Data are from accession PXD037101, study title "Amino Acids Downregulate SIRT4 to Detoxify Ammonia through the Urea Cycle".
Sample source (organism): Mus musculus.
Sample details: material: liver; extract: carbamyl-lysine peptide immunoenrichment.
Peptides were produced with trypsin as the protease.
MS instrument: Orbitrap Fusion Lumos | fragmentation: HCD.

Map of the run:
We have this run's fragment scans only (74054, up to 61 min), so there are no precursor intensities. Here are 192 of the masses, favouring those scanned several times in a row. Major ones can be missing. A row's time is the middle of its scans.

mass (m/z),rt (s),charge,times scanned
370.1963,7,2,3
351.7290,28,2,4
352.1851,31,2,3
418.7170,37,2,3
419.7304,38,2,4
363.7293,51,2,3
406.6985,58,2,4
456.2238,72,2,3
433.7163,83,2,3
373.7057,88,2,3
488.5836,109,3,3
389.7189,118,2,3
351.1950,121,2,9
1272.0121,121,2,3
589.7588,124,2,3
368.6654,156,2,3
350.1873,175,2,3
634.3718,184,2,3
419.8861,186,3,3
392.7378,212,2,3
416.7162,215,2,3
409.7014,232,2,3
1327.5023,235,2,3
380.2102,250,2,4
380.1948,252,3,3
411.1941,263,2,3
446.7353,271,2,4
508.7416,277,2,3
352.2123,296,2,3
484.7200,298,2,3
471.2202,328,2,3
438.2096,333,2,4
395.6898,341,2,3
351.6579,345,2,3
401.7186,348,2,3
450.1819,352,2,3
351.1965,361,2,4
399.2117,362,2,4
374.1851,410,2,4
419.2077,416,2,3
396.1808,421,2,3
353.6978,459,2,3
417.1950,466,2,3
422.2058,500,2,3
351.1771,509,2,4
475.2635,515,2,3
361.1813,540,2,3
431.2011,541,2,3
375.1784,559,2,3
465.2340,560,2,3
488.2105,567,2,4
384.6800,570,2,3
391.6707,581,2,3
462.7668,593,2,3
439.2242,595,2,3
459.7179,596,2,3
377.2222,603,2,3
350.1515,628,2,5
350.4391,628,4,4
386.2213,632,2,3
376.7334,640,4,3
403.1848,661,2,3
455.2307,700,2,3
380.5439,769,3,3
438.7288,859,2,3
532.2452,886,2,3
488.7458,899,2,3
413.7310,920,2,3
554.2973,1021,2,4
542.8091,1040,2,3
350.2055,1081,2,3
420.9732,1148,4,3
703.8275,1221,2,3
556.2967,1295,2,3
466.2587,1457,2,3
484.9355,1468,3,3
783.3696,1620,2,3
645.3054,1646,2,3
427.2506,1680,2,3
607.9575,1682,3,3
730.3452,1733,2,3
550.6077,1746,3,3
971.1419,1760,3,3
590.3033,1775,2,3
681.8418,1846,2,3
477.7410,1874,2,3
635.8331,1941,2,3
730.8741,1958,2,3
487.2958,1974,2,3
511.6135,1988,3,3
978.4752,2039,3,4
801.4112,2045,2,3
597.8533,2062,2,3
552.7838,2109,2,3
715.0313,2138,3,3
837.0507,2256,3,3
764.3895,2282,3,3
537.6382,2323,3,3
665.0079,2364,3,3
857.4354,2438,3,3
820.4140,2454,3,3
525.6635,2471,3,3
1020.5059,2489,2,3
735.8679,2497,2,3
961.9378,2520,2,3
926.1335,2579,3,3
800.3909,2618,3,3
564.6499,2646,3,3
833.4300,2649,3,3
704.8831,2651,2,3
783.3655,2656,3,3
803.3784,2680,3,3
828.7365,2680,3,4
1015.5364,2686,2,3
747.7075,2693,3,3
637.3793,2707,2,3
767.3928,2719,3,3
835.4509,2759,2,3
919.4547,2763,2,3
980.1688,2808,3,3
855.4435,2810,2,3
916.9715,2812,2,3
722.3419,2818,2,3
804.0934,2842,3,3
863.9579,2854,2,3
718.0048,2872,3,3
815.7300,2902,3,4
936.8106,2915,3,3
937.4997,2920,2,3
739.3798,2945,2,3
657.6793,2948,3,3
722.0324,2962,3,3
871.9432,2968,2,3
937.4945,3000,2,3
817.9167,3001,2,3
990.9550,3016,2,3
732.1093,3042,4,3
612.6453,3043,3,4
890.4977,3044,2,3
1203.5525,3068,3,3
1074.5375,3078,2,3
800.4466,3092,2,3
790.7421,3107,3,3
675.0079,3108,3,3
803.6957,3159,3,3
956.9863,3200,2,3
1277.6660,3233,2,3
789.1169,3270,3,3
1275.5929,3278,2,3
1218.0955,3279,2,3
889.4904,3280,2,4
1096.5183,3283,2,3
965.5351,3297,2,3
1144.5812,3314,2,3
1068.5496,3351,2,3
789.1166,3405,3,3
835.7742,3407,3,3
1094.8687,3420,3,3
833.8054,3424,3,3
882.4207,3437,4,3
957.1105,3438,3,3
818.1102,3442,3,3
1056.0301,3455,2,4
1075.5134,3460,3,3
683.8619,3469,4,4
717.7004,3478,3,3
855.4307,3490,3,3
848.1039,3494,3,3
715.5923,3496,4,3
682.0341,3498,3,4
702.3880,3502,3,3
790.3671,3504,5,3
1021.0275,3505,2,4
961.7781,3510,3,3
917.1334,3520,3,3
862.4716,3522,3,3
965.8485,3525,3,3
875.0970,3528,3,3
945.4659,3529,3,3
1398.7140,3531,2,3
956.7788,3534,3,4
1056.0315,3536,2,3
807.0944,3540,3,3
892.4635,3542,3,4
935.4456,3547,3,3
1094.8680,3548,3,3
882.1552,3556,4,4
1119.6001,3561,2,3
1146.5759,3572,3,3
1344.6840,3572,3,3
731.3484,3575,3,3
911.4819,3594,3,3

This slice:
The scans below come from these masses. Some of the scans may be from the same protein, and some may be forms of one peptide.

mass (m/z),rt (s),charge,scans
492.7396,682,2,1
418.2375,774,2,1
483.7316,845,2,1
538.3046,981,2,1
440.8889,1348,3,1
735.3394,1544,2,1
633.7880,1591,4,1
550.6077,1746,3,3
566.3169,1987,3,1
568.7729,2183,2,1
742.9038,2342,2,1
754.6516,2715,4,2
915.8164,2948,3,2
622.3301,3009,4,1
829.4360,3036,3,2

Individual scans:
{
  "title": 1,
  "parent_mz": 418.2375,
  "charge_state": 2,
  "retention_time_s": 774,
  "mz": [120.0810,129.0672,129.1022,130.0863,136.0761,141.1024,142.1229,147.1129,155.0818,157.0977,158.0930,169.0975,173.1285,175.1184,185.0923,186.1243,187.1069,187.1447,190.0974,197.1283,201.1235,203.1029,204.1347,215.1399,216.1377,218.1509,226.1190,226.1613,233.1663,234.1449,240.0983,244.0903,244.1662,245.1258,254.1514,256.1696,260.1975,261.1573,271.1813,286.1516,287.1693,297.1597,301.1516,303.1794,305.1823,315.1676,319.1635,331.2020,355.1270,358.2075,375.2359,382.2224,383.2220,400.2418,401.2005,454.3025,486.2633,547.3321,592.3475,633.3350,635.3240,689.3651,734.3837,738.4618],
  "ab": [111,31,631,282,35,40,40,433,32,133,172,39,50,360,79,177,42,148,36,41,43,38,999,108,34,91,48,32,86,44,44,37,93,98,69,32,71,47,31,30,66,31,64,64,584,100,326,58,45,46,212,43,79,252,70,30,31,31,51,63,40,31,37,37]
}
Leading candidate: none found

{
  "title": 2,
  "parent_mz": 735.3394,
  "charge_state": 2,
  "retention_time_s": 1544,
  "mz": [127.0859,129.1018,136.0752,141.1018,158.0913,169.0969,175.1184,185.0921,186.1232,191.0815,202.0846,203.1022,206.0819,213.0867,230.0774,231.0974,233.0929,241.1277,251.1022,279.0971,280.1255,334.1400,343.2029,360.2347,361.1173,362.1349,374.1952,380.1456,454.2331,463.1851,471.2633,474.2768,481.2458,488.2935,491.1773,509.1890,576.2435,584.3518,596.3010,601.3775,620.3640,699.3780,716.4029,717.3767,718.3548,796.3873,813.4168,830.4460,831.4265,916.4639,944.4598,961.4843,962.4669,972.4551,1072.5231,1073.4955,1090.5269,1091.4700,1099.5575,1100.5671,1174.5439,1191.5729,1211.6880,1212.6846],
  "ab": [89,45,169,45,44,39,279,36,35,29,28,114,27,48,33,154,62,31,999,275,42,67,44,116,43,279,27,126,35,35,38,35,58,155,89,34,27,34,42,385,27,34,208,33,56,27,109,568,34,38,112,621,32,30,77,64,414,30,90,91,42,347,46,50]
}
Leading candidate: DYTEMNDLQK[+57.0215]R - 90%
Peak identities: 136.08 is immonium Y, 158.09 is y1-NH3+, 175.12 is y1+, 203.10 is internal-TE-CO, 213.09 is internal-TE-H2O, 230.08 is internal-ND, 231.10 is internal-TE, 251.10 is a2+, 279.10 is b2+, 360.23 is y2+, 361.12 is internal-MND, 362.13 is b3-H2O+, 380.15 is b3+, 471.26 is y3-NH3+, 481.25 is y7++, 488.29 is y3+, 491.18 is b4-H2O+, 509.19 is b4+, 584.35 is y4-NH3+, 601.38 is y4+, 699.38 is y5-NH3+, 716.40 is y5+, 813.42 is y6-NH3+, 830.45 is y6+, 944.46 is y7-NH3+, 961.48 is y7+, 1072.52 is y8-H2O+, 1073.50 is y8-NH3+, 1090.53 is y8+, 1174.54 is y9-NH3+, 1191.57 is y9+

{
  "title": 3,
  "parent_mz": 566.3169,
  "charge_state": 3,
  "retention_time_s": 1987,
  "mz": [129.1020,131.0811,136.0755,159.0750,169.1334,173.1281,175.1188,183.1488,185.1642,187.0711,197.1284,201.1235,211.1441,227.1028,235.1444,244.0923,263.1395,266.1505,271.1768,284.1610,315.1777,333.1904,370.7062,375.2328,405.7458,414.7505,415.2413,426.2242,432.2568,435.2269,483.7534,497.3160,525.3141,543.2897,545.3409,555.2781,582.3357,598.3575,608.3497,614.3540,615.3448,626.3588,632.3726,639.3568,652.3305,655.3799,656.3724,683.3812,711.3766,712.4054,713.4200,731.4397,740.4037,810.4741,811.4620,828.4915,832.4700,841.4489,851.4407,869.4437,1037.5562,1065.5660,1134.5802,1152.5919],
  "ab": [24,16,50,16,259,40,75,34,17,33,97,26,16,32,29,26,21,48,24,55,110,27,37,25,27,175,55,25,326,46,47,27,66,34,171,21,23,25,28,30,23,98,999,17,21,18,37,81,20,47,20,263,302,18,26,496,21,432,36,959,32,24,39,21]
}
Leading candidate: SARPLTGGEPVSLGSLR - 99%
Peak identities: 131.08 is a2+, 159.08 is b2+, 169.13 is internal-PV-CO, 173.13 is internal-SL-CO, 175.12 is y1+, 183.15 is internal-PL-CO, 187.07 is internal-GE, 197.13 is internal-PV, 201.12 is internal-SL, 211.14 is internal-PL, 227.10 is internal-EP, 244.09 is internal-GGE, 266.15 is internal-PVS-H2O, 271.18 is y2-NH3+, 284.16 is internal-PVS, 315.18 is b3+, 333.19 is b7-H2O++, 370.71 is b8++, 375.23 is y3+, 405.75 is y8-H2O++, 414.75 is y8++, 426.22 is b9-H2O++, 432.26 is y4+, 435.23 is b9++, 483.75 is b10++, 497.32 is a5+, 525.31 is b5+, 545.34 is y5+, 555.28 is internal-PLTGGE, 608.35 is b6-H2O+, 614.35 is y6-H2O+, 615.34 is y6-NH3+, 626.36 is b6+, 632.37 is y6+, 683.38 is b7+, 712.41 is a8+, 731.44 is y7+, 740.40 is b8+, 810.47 is y8-H2O+, 811.46 is y8-NH3+, 828.49 is y8+, 841.45 is a9+, 851.44 is b9-H2O+, 869.44 is b9+, 1065.57 is b11+, 1134.58 is b12-H2O+, 1152.59 is b12+

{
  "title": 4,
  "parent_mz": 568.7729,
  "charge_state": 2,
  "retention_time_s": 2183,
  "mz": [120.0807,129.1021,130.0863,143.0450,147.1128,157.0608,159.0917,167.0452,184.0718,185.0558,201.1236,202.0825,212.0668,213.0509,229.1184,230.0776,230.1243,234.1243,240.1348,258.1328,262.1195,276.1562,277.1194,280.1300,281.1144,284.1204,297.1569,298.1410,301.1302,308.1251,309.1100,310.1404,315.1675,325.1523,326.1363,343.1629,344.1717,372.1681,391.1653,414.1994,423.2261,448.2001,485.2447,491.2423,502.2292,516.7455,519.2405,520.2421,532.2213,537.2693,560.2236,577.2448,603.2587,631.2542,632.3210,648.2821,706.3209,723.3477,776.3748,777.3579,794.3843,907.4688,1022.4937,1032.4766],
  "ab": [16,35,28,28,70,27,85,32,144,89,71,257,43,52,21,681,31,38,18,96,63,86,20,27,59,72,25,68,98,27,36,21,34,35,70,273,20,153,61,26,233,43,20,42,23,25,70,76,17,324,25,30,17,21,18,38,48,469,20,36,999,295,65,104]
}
Leading candidate: NDIAWNFEK - 99%
Peak identities: 120.08 is immonium F, 129.10 is y1-H2O+, 130.09 is y1-NH3+, 147.11 is y1+, 159.09 is immonium W, 201.12 is internal-DI-CO, 202.08 is a2+, 212.07 is b2-H2O+, 213.05 is b2-NH3+, 229.12 is internal-DI, 230.08 is b2+, 234.12 is internal-NF-CO, 262.12 is internal-NF, 276.16 is y2+, 277.12 is internal-FE, 301.13 is internal-WN, 315.17 is a3+, 325.15 is b3-H2O+, 326.14 is b3-NH3+, 343.16 is b3+, 372.17 is internal-AWN, 391.17 is internal-NFE, 414.20 is b4+, 423.23 is y3+, 448.20 is internal-WNF, 520.24 is y4-NH3+, 537.27 is y4+, 577.24 is internal-WNFE, 706.32 is y5-NH3+, 723.35 is y5+, 776.37 is y6-H2O+, 777.36 is y6-NH3+, 794.38 is y6+, 907.47 is y7+, 1022.49 is y8+

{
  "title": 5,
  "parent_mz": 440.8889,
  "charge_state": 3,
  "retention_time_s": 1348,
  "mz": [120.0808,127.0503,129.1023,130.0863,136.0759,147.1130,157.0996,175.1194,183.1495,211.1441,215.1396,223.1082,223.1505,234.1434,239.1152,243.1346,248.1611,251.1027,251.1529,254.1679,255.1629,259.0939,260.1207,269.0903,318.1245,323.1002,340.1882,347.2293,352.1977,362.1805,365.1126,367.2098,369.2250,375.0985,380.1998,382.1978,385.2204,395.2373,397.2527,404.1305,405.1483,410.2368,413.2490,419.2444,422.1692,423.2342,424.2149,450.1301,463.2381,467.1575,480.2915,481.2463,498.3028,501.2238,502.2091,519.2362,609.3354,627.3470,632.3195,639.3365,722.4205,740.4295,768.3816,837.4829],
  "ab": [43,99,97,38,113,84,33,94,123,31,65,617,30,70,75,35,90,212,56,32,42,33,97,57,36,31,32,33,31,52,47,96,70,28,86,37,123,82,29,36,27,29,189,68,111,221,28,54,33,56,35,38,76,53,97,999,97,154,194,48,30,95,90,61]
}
Leading candidate: unidentified

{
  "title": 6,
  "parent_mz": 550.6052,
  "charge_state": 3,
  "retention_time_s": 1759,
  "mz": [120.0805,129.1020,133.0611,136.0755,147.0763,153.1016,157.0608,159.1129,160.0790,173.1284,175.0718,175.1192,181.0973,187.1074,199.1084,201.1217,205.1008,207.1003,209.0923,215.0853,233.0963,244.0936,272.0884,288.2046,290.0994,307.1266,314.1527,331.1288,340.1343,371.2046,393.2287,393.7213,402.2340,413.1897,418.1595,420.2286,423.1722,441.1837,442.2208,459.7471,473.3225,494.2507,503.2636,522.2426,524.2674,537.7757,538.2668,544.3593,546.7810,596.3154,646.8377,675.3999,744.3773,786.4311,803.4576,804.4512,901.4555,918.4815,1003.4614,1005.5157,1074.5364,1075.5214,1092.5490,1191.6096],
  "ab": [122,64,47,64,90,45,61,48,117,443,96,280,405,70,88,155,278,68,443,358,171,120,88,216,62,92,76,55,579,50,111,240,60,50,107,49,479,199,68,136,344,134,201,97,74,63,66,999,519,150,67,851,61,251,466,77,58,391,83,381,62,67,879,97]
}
Leading candidate: EPMTVSSDQMAK[+57.0215]LR - 90%
Peak identities: 147.08 is internal-SS-CO, 157.06 is internal-SS-H2O, 159.11 is internal-VS-CO, 175.07 is internal-SS, 175.12 is y1+, 187.11 is internal-VS, 199.11 is a2+, 205.10 is internal-MT-CO, 209.09 is b2-H2O+, 215.09 is internal-MT-H2O, 233.10 is internal-MT, 244.09 is internal-DQ, 272.09 is internal-SSD-H2O, 288.20 is y2+, 290.10 is internal-SSD, 331.13 is internal-SDQ, 340.13 is b3-H2O+, 393.72 is y6-NH3++, 402.23 is y6++, 418.16 is internal-SSDQ, 441.18 is b4-H2O+, 459.75 is y7++, 473.32 is y3+, 494.25 is y8-H2O++, 503.26 is y8++, 537.78 is y9-H2O++, 538.27 is y9-NH3++, 544.36 is y4+, 546.78 is y9++, 596.32 is y10++, 646.84 is y11++, 675.40 is y5+, 786.43 is y6-NH3+, 803.46 is y6+, 901.46 is y7-NH3+, 918.48 is y7+, 1005.52 is y8+, 1074.54 is y9-H2O+, 1075.52 is y9-NH3+, 1092.55 is y9+, 1191.61 is y10+

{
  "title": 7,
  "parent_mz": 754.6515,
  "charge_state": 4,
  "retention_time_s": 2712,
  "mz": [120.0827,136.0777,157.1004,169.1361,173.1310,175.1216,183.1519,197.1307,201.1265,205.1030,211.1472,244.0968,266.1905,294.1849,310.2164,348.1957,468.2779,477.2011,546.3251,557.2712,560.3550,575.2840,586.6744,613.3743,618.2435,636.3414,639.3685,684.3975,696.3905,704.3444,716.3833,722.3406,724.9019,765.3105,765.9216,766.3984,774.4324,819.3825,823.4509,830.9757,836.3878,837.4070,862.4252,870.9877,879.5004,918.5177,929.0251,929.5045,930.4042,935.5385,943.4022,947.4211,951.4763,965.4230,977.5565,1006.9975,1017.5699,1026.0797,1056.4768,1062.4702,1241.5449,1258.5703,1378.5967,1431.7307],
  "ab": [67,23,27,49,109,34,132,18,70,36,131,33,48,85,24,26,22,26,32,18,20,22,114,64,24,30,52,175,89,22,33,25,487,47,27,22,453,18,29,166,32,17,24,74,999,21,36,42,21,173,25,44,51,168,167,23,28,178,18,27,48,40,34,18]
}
Leading candidate: SLFSSAENEPPVPLVGNWRPPQPVK[+57.0215]GR - 70%; alternatively none of these - 30%
Peak identities: 120.08 is immonium F, 173.13 is a2+, 175.12 is y1+, 197.13 is internal-PV, 201.13 is b2+, 348.20 is b3+, 468.28 is y8++, 546.33 is y9++, 575.28 is b6-H2O+, 586.67 is y15+++, 613.37 is y5+, 639.37 is y10++, 684.40 is y18+++, 696.39 is y11++, 716.38 is y12-NH3++, 722.34 is b7+, 724.90 is y12++, 765.92 is y13-NH3++, 774.43 is y13++, 830.98 is y14++, 836.39 is b8+, 870.99 is y15-NH3++, 879.50 is y15++, 918.52 is y8-NH3+, 929.03 is y16++, 935.54 is y8+, 947.42 is b9-H2O+, 965.42 is b9+, 977.56 is y17++, 1017.57 is y18-NH3++, 1026.08 is y18++, 1062.47 is b10+, 1241.54 is b12-NH3+, 1258.57 is b12+

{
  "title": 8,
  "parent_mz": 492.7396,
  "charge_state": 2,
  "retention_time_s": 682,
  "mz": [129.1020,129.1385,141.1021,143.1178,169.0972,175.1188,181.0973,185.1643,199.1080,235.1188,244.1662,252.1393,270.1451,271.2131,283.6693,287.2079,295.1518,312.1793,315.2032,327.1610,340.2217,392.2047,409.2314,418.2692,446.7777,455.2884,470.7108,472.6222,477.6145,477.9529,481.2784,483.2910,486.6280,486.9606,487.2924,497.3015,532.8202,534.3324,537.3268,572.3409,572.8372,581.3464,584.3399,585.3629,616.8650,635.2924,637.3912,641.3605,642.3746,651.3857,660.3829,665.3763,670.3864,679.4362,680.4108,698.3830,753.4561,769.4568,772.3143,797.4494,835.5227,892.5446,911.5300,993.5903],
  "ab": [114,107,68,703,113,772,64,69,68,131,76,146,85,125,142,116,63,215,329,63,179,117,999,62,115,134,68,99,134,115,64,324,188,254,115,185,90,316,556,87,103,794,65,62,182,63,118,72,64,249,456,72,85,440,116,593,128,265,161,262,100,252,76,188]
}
Leading candidate: VLC[+57.0215]QDGHR - 90%
Peak identities: 175.12 is y1+, 185.16 is a2+, 295.15 is y2-NH3+, 312.18 is y2+, 772.31 is y6+

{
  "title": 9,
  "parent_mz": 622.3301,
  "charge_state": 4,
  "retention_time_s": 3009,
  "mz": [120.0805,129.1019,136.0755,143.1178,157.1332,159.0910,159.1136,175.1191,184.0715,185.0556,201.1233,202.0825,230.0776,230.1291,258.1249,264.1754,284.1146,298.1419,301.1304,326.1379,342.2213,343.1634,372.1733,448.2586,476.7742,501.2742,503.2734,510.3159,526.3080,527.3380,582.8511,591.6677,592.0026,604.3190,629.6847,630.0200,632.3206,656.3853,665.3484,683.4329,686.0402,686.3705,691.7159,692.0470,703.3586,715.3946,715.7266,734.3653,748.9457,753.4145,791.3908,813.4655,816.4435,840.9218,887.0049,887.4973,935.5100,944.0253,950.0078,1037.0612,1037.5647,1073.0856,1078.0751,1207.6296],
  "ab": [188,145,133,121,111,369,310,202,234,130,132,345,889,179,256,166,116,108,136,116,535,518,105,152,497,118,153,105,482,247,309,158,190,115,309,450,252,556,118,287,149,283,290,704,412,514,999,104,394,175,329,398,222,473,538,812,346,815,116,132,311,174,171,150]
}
Leading candidate: NDIAWNFEK[+57.0215]FLVGPDGVPVRR - 90%
Peak identities: 120.08 is immonium F, 159.09 is immonium W, 175.12 is y1+, 202.08 is a2+, 230.08 is b2+, 230.13 is internal-AW-CO, 258.12 is internal-AW, 264.18 is y4++, 301.13 is internal-WN, 326.14 is b3-NH3+, 342.22 is y6++, 343.16 is b3+, 448.26 is y8++, 476.77 is y9++, 510.32 is y4-NH3+, 526.31 is y10++, 527.34 is y4+, 582.85 is y11++, 591.67 is y15+++, 592.00 is y15+++ iso1, 629.68 is y16+++, 630.02 is y16+++ iso1, 656.39 is y12++, 683.43 is y6+, 691.72 is y17+++, 692.05 is y17+++ iso1, 715.39 is y18+++, 715.73 is y18+++ iso1, 748.95 is y13++, 813.47 is y14++, 887.00 is y15++, 935.51 is y9-NH3+, 944.03 is y16++, 1037.06 is y17++, 1037.56 is y17++ iso1

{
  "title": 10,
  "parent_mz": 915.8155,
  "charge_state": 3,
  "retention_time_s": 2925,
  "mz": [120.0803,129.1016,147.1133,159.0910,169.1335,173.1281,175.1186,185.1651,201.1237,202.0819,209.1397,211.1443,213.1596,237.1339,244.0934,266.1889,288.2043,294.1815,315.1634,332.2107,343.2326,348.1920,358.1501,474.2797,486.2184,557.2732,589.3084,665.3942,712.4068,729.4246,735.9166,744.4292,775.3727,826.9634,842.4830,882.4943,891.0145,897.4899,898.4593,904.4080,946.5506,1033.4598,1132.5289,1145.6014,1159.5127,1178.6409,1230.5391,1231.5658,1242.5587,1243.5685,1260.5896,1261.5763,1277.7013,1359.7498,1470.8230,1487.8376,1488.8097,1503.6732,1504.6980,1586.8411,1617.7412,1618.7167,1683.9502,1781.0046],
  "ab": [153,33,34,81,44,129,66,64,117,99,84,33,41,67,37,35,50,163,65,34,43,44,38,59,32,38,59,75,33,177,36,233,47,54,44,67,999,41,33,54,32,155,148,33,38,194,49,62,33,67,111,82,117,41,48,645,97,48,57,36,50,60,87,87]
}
Leading candidate: SLFSSAENEPPVPLVGNWRPPQPVK - 90%
Peak identities: 120.08 is immonium F, 129.10 is y1-H2O+, 147.11 is y1+, 159.09 is immonium W, 173.13 is a2+, 185.17 is internal-LV-CO, 201.12 is b2+, 211.14 is internal-PL, 213.16 is internal-LV, 244.09 is internal-EN, 294.18 is internal-PPV, 343.23 is y3+, 348.19 is b3+, 358.15 is internal-GNW, 665.39 is y6+, 735.92 is y13-NH3++, 744.43 is y13++, 842.48 is y15++, 882.49 is y16-NH3++, 891.01 is y16++, 1159.51 is b11+, 1178.64 is y10+, 1277.70 is y11+, 1470.82 is y13-NH3+, 1487.84 is y13+, 1683.95 is y15+, 1781.00 is y16+

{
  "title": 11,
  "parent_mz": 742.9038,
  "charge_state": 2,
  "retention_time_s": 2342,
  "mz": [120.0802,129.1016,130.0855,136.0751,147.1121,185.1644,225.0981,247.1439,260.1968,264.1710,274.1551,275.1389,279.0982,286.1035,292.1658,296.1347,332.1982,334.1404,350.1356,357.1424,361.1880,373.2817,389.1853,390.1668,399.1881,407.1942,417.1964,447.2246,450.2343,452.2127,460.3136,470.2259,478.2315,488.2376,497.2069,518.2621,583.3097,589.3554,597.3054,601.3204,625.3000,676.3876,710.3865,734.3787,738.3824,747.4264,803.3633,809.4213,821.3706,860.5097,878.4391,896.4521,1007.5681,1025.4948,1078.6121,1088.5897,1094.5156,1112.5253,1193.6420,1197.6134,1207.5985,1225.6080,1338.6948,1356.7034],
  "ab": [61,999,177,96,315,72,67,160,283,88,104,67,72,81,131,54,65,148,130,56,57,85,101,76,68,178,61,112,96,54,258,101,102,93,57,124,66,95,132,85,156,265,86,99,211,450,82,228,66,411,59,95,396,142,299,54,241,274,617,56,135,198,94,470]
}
Leading candidate: KYDAFLASESLIK - 99%
Peak identities: 120.08 is immonium F, 129.10 is y1-H2O+, 130.09 is y1-NH3+, 136.08 is immonium Y, 147.11 is y1+, 260.20 is y2+, 264.17 is a2+, 274.16 is b2-H2O+, 275.14 is b2-NH3+, 279.10 is internal-YD, 292.17 is b2+, 332.20 is internal-AFL, 334.14 is internal-DAF, 350.14 is internal-YDA, 373.28 is y3+, 389.19 is b3-H2O+, 390.17 is b3-NH3+, 407.19 is b3+, 417.20 is internal-SESL, 447.22 is internal-DAFL, 450.23 is a4+, 460.31 is y4+, 478.23 is b4+, 497.21 is internal-YDAF, 589.36 is y5+, 597.31 is a5+, 625.30 is b5+, 676.39 is y6+, 710.39 is a6+, 738.38 is b6+, 747.43 is y7+, 809.42 is b7+, 860.51 is y8+, 878.44 is b8-H2O+, 896.45 is b8+, 1025.49 is b9+, 1078.61 is y10+, 1094.52 is b10-H2O+, 1112.53 is b10+, 1193.64 is y11+, 1197.61 is a11+, 1207.60 is b11-H2O+, 1225.61 is b11+, 1338.69 is b12+, 1356.70 is y12+

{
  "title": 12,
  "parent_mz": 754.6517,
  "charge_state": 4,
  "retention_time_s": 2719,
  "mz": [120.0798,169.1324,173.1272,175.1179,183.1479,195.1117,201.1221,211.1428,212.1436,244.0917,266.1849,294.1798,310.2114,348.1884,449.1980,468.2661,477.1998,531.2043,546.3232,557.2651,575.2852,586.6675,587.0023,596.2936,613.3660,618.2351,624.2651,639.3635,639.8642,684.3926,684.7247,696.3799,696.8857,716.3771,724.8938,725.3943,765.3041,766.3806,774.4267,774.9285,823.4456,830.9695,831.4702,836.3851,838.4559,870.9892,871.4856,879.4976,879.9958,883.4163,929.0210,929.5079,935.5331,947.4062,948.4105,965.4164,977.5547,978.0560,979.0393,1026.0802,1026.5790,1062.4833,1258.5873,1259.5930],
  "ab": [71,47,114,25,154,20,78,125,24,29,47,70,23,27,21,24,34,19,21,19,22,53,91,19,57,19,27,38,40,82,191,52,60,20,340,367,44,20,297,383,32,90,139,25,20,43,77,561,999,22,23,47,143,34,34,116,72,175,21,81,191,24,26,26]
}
Against scan 10, the neutral mass is about 270.15 Da heavier. Recurring here: that scan's b2+ and b3+. Moved by the same mass, divided by the ion's charge: scan 10's y6+ to 935.53 (y8+ here), y13++ to 879.50 (y15++ here), y15++ to 977.55 (y17++ here), y16++ to 1026.08 (y18++ here).
Leading candidate: SLFSSAENEPPVPLVGNWRPPQPVK[+57.0215]GR - 70%; alternatively none of these - 30%
Peak identities: 120.08 is immonium F, 173.13 is a2+, 175.12 is y1+, 183.15 is internal-PL-CO, 195.11 is internal-PP, 201.12 is b2+, 211.14 is internal-PL, 212.14 is internal-PL iso1, 244.09 is internal-EN, 294.18 is internal-PPV, 310.21 is internal-VPL, 348.19 is b3+, 468.27 is y8++, 546.32 is y9++, 575.29 is b6-H2O+, 586.67 is y15+++, 587.00 is y15+++ iso1, 613.37 is y5+, 639.36 is y10++, 639.86 is y10++ iso1, 684.39 is y18+++, 684.72 is y18+++ iso1, 696.38 is y11++, 696.89 is y11++ iso1, 716.38 is y12-NH3++, 724.89 is y12++, 725.39 is y12++ iso1, 774.43 is y13++, 774.93 is y13++ iso1, 830.97 is y14++, 831.47 is y14++ iso1, 836.39 is b8+, 870.99 is y15-NH3++, 871.49 is y15-NH3++ iso1, 879.50 is y15++, 880.00 is y15++ iso1, 929.02 is y16++, 935.53 is y8+, 947.41 is b9-H2O+, 948.41 is b9-H2O+ iso1, 965.42 is b9+, 977.55 is y17++, 1026.08 is y18++, 1026.58 is y18++ iso1, 1062.48 is b10+, 1258.59 is b12+, 1259.59 is b12+ iso1

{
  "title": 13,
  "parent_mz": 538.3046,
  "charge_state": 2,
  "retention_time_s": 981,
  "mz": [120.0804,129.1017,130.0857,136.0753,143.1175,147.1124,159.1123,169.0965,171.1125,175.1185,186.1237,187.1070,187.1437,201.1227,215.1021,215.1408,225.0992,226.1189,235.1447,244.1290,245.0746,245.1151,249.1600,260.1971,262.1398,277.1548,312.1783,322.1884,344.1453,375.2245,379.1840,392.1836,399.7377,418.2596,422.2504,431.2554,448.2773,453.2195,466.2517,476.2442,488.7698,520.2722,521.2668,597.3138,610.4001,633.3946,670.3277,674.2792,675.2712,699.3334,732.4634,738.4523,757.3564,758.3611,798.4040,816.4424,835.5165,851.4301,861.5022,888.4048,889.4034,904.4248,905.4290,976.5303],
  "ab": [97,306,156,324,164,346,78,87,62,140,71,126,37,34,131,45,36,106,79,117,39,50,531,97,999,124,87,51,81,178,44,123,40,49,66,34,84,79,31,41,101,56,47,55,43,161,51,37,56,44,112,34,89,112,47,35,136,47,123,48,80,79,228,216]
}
Leading candidate: VDEVK[+57.0215]STIK - 75%; alternatively none of these - 25%
Peak identities: 129.10 is y1-H2O+, 130.09 is y1-NH3+, 147.11 is y1+, 187.11 is a2+, 215.10 is b2+, 260.20 is y2+, 344.15 is b3+, 422.25 is y7-H2O++, 431.26 is y7++, 448.28 is y4+, 488.77 is y8++, 633.39 is y5+, 732.46 is y6+, 798.40 is b7-H2O+, 861.50 is y7+, 976.53 is y8+

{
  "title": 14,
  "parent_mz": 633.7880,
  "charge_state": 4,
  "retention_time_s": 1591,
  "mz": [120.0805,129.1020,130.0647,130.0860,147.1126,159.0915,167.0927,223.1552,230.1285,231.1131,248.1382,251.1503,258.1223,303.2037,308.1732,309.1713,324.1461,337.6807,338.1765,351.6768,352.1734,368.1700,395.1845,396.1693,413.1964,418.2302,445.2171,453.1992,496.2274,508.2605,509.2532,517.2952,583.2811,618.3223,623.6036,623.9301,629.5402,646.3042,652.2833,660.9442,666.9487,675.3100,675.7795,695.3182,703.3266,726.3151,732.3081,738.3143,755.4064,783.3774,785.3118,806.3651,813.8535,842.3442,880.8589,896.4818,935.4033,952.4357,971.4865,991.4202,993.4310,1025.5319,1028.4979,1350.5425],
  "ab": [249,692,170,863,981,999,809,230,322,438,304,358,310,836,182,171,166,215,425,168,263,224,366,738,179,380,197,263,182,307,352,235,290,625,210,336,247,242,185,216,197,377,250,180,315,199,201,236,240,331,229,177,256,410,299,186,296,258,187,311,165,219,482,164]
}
Leading candidate: QFHLH[+57.0215]WGSSDDHGSEHTVDGVK - 25%; alternatively QFHLHWGSSD[+57.0215]DHGSEHTVDGVK - 15%; alternatively QFHLHWGSSDD[+57.0215]HGSEHTVDGVK - 15%; alternatively QFHLHWGSSDDH[+57.0215]GSEHTVDGVK - 15%; alternatively none of these - 30%
These differ only in where the modification sits.
Peak identities, taking the likeliest candidate: 120.08 is immonium F, 129.10 is y1-H2O+, 130.09 is y1-NH3+, 147.11 is y1+, 159.09 is immonium W, 223.16 is internal-HL-CO, 248.14 is a2+, 251.15 is internal-HL, 258.12 is b2-H2O+, 303.20 is y3+, 308.17 is internal-LH[+57.0215], 351.68 is b5-H2O++, 352.17 is b5-NH3++, 395.18 is b3-H2O+, 396.17 is b3-NH3+, 413.20 is b3+, 418.23 is y4+, 445.22 is b6-NH3++, 508.26 is b4-H2O+, 509.25 is b4-NH3+, 517.30 is y5+, 583.28 is y11++, 629.54 is parent-NH3++++, 675.78 is b11-NH3++, 703.33 is b5-NH3+, 755.41 is y7+, 813.85 is y16++, 880.86 is b15-NH3++, 971.49 is y9+, 1028.50 is y10+, 1350.54 is b11-NH3+

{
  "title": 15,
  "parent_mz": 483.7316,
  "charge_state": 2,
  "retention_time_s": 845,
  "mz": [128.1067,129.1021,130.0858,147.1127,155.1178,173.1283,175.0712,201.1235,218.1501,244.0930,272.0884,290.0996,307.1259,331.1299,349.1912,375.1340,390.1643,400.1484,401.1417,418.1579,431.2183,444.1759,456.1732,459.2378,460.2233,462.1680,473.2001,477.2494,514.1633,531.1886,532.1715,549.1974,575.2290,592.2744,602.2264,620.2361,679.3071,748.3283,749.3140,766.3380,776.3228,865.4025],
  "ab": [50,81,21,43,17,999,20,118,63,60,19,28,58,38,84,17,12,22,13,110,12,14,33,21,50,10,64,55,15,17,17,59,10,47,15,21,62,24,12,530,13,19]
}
Leading candidate: TVSSDQMAK - 99%
Peak identities: 129.10 is y1-H2O+, 130.09 is y1-NH3+, 147.11 is y1+, 173.13 is a2+, 175.07 is internal-SS, 201.12 is b2+, 218.15 is y2+, 244.09 is internal-DQ, 272.09 is internal-SSD-H2O, 290.10 is internal-SSD, 349.19 is y3+, 375.13 is internal-DQM, 418.16 is internal-SSDQ, 459.24 is y4-H2O+, 460.22 is y4-NH3+, 462.17 is internal-SDQM, 477.25 is y4+, 592.27 is y5+, 679.31 is y6+, 748.33 is y7-H2O+, 749.31 is b7+, 766.34 is y7+, 865.40 is y8+

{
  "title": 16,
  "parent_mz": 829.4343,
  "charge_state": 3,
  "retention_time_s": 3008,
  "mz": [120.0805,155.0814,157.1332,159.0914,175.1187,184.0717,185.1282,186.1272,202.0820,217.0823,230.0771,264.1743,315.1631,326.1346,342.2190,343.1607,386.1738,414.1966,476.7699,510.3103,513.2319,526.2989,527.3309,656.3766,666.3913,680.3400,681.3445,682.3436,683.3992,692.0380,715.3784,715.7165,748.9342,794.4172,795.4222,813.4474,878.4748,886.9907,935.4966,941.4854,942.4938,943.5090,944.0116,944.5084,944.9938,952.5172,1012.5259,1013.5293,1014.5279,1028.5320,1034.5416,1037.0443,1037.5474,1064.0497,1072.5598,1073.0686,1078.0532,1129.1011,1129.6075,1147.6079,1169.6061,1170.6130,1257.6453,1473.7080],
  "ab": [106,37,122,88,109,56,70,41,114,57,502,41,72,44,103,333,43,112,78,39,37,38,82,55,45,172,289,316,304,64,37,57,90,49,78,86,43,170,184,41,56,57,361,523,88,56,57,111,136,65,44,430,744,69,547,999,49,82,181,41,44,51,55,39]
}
The same neutral mass as scan 9, at another charge and at about the same time. Shared peaks include scan 9's y10++, y12++, y13++, y14++, y15++, y16++, y17++ and y18+++.
Leading candidate: NDIAWNFEK[+57.0215]FLVGPDGVPVRR - 90%
Peak identities: 120.08 is immonium F, 155.08 is internal-GP, 157.13 is internal-IA-CO, 159.09 is immonium W, 175.12 is y1+, 185.13 is internal-IA, 202.08 is a2+, 230.08 is b2+, 264.17 is y4++, 315.16 is a3+, 326.13 is b3-NH3+, 342.22 is y6++, 343.16 is b3+, 414.20 is b4+, 476.77 is y9++, 510.31 is y4-NH3+, 526.30 is y10++, 527.33 is y4+, 656.38 is y12++, 666.39 is y6-NH3+, 715.38 is y18+++, 715.72 is y18+++ iso1, 748.93 is y13++, 813.45 is y14++, 878.47 is y8-NH3+, 886.99 is y15++, 935.50 is y9-NH3+, 944.01 is y16++, 944.51 is y16++ iso1, 952.52 is y9+, 1028.53 is y17-NH3++, 1037.04 is y17++, 1037.55 is y17++ iso1, 1064.05 is y18-NH3++, 1072.56 is y18++, 1073.07 is y18++ iso1, 1129.10 is y19++, 1129.61 is y19++ iso1, 1147.61 is b20-H2O++

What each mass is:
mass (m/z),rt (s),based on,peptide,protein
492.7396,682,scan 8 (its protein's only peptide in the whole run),VLC[+57.0215]QDGHR,Znfx1 (rests on one peptide)
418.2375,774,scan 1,unlabelled,-
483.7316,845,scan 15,TVSSDQMAK,Ca3
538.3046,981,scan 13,VDEVK[+57.0215]STIK (uncertain),"Rpl10a, if the peptide is right"
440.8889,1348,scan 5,unlabelled,-
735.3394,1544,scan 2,DYTEMNDLQK[+57.0215]R,Gpx1
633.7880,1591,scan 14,QFHLH[+57.0215]WGSSDDHGSEHTVDGVK (only a guess),"Ca3, if the peptide is right"
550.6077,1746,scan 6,EPMTVSSDQMAK[+57.0215]LR,Ca3
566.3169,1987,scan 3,SARPLTGGEPVSLGSLR,Gpx1
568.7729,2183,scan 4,NDIAWNFEK,Gpx1
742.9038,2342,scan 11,KYDAFLASESLIK,Rpl10a
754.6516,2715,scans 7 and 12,SLFSSAENEPPVPLVGNWRPPQPVK[+57.0215]GR (uncertain),"Ca3, if the peptide is right"
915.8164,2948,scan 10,SLFSSAENEPPVPLVGNWRPPQPVK,Ca3
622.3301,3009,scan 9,NDIAWNFEK[+57.0215]FLVGPDGVPVRR,Gpx1
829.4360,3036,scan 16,NDIAWNFEK[+57.0215]FLVGPDGVPVRR,Gpx1

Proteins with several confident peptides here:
- Scans 2, 3, 4, 9 and 16: 4 peptides of Glutathione peroxidase 1 (Gpx1, P11352). These scans cover residues 18-34, 53-63 and 156-176 of its 201 residues.
- Scans 6, 10 and 15: 3 peptides of Carbonic anhydrase 3 (Ca3, P16015). These scans cover residues 213-251 of its 260 residues. Scans 7, 12 and 14 may belong here too.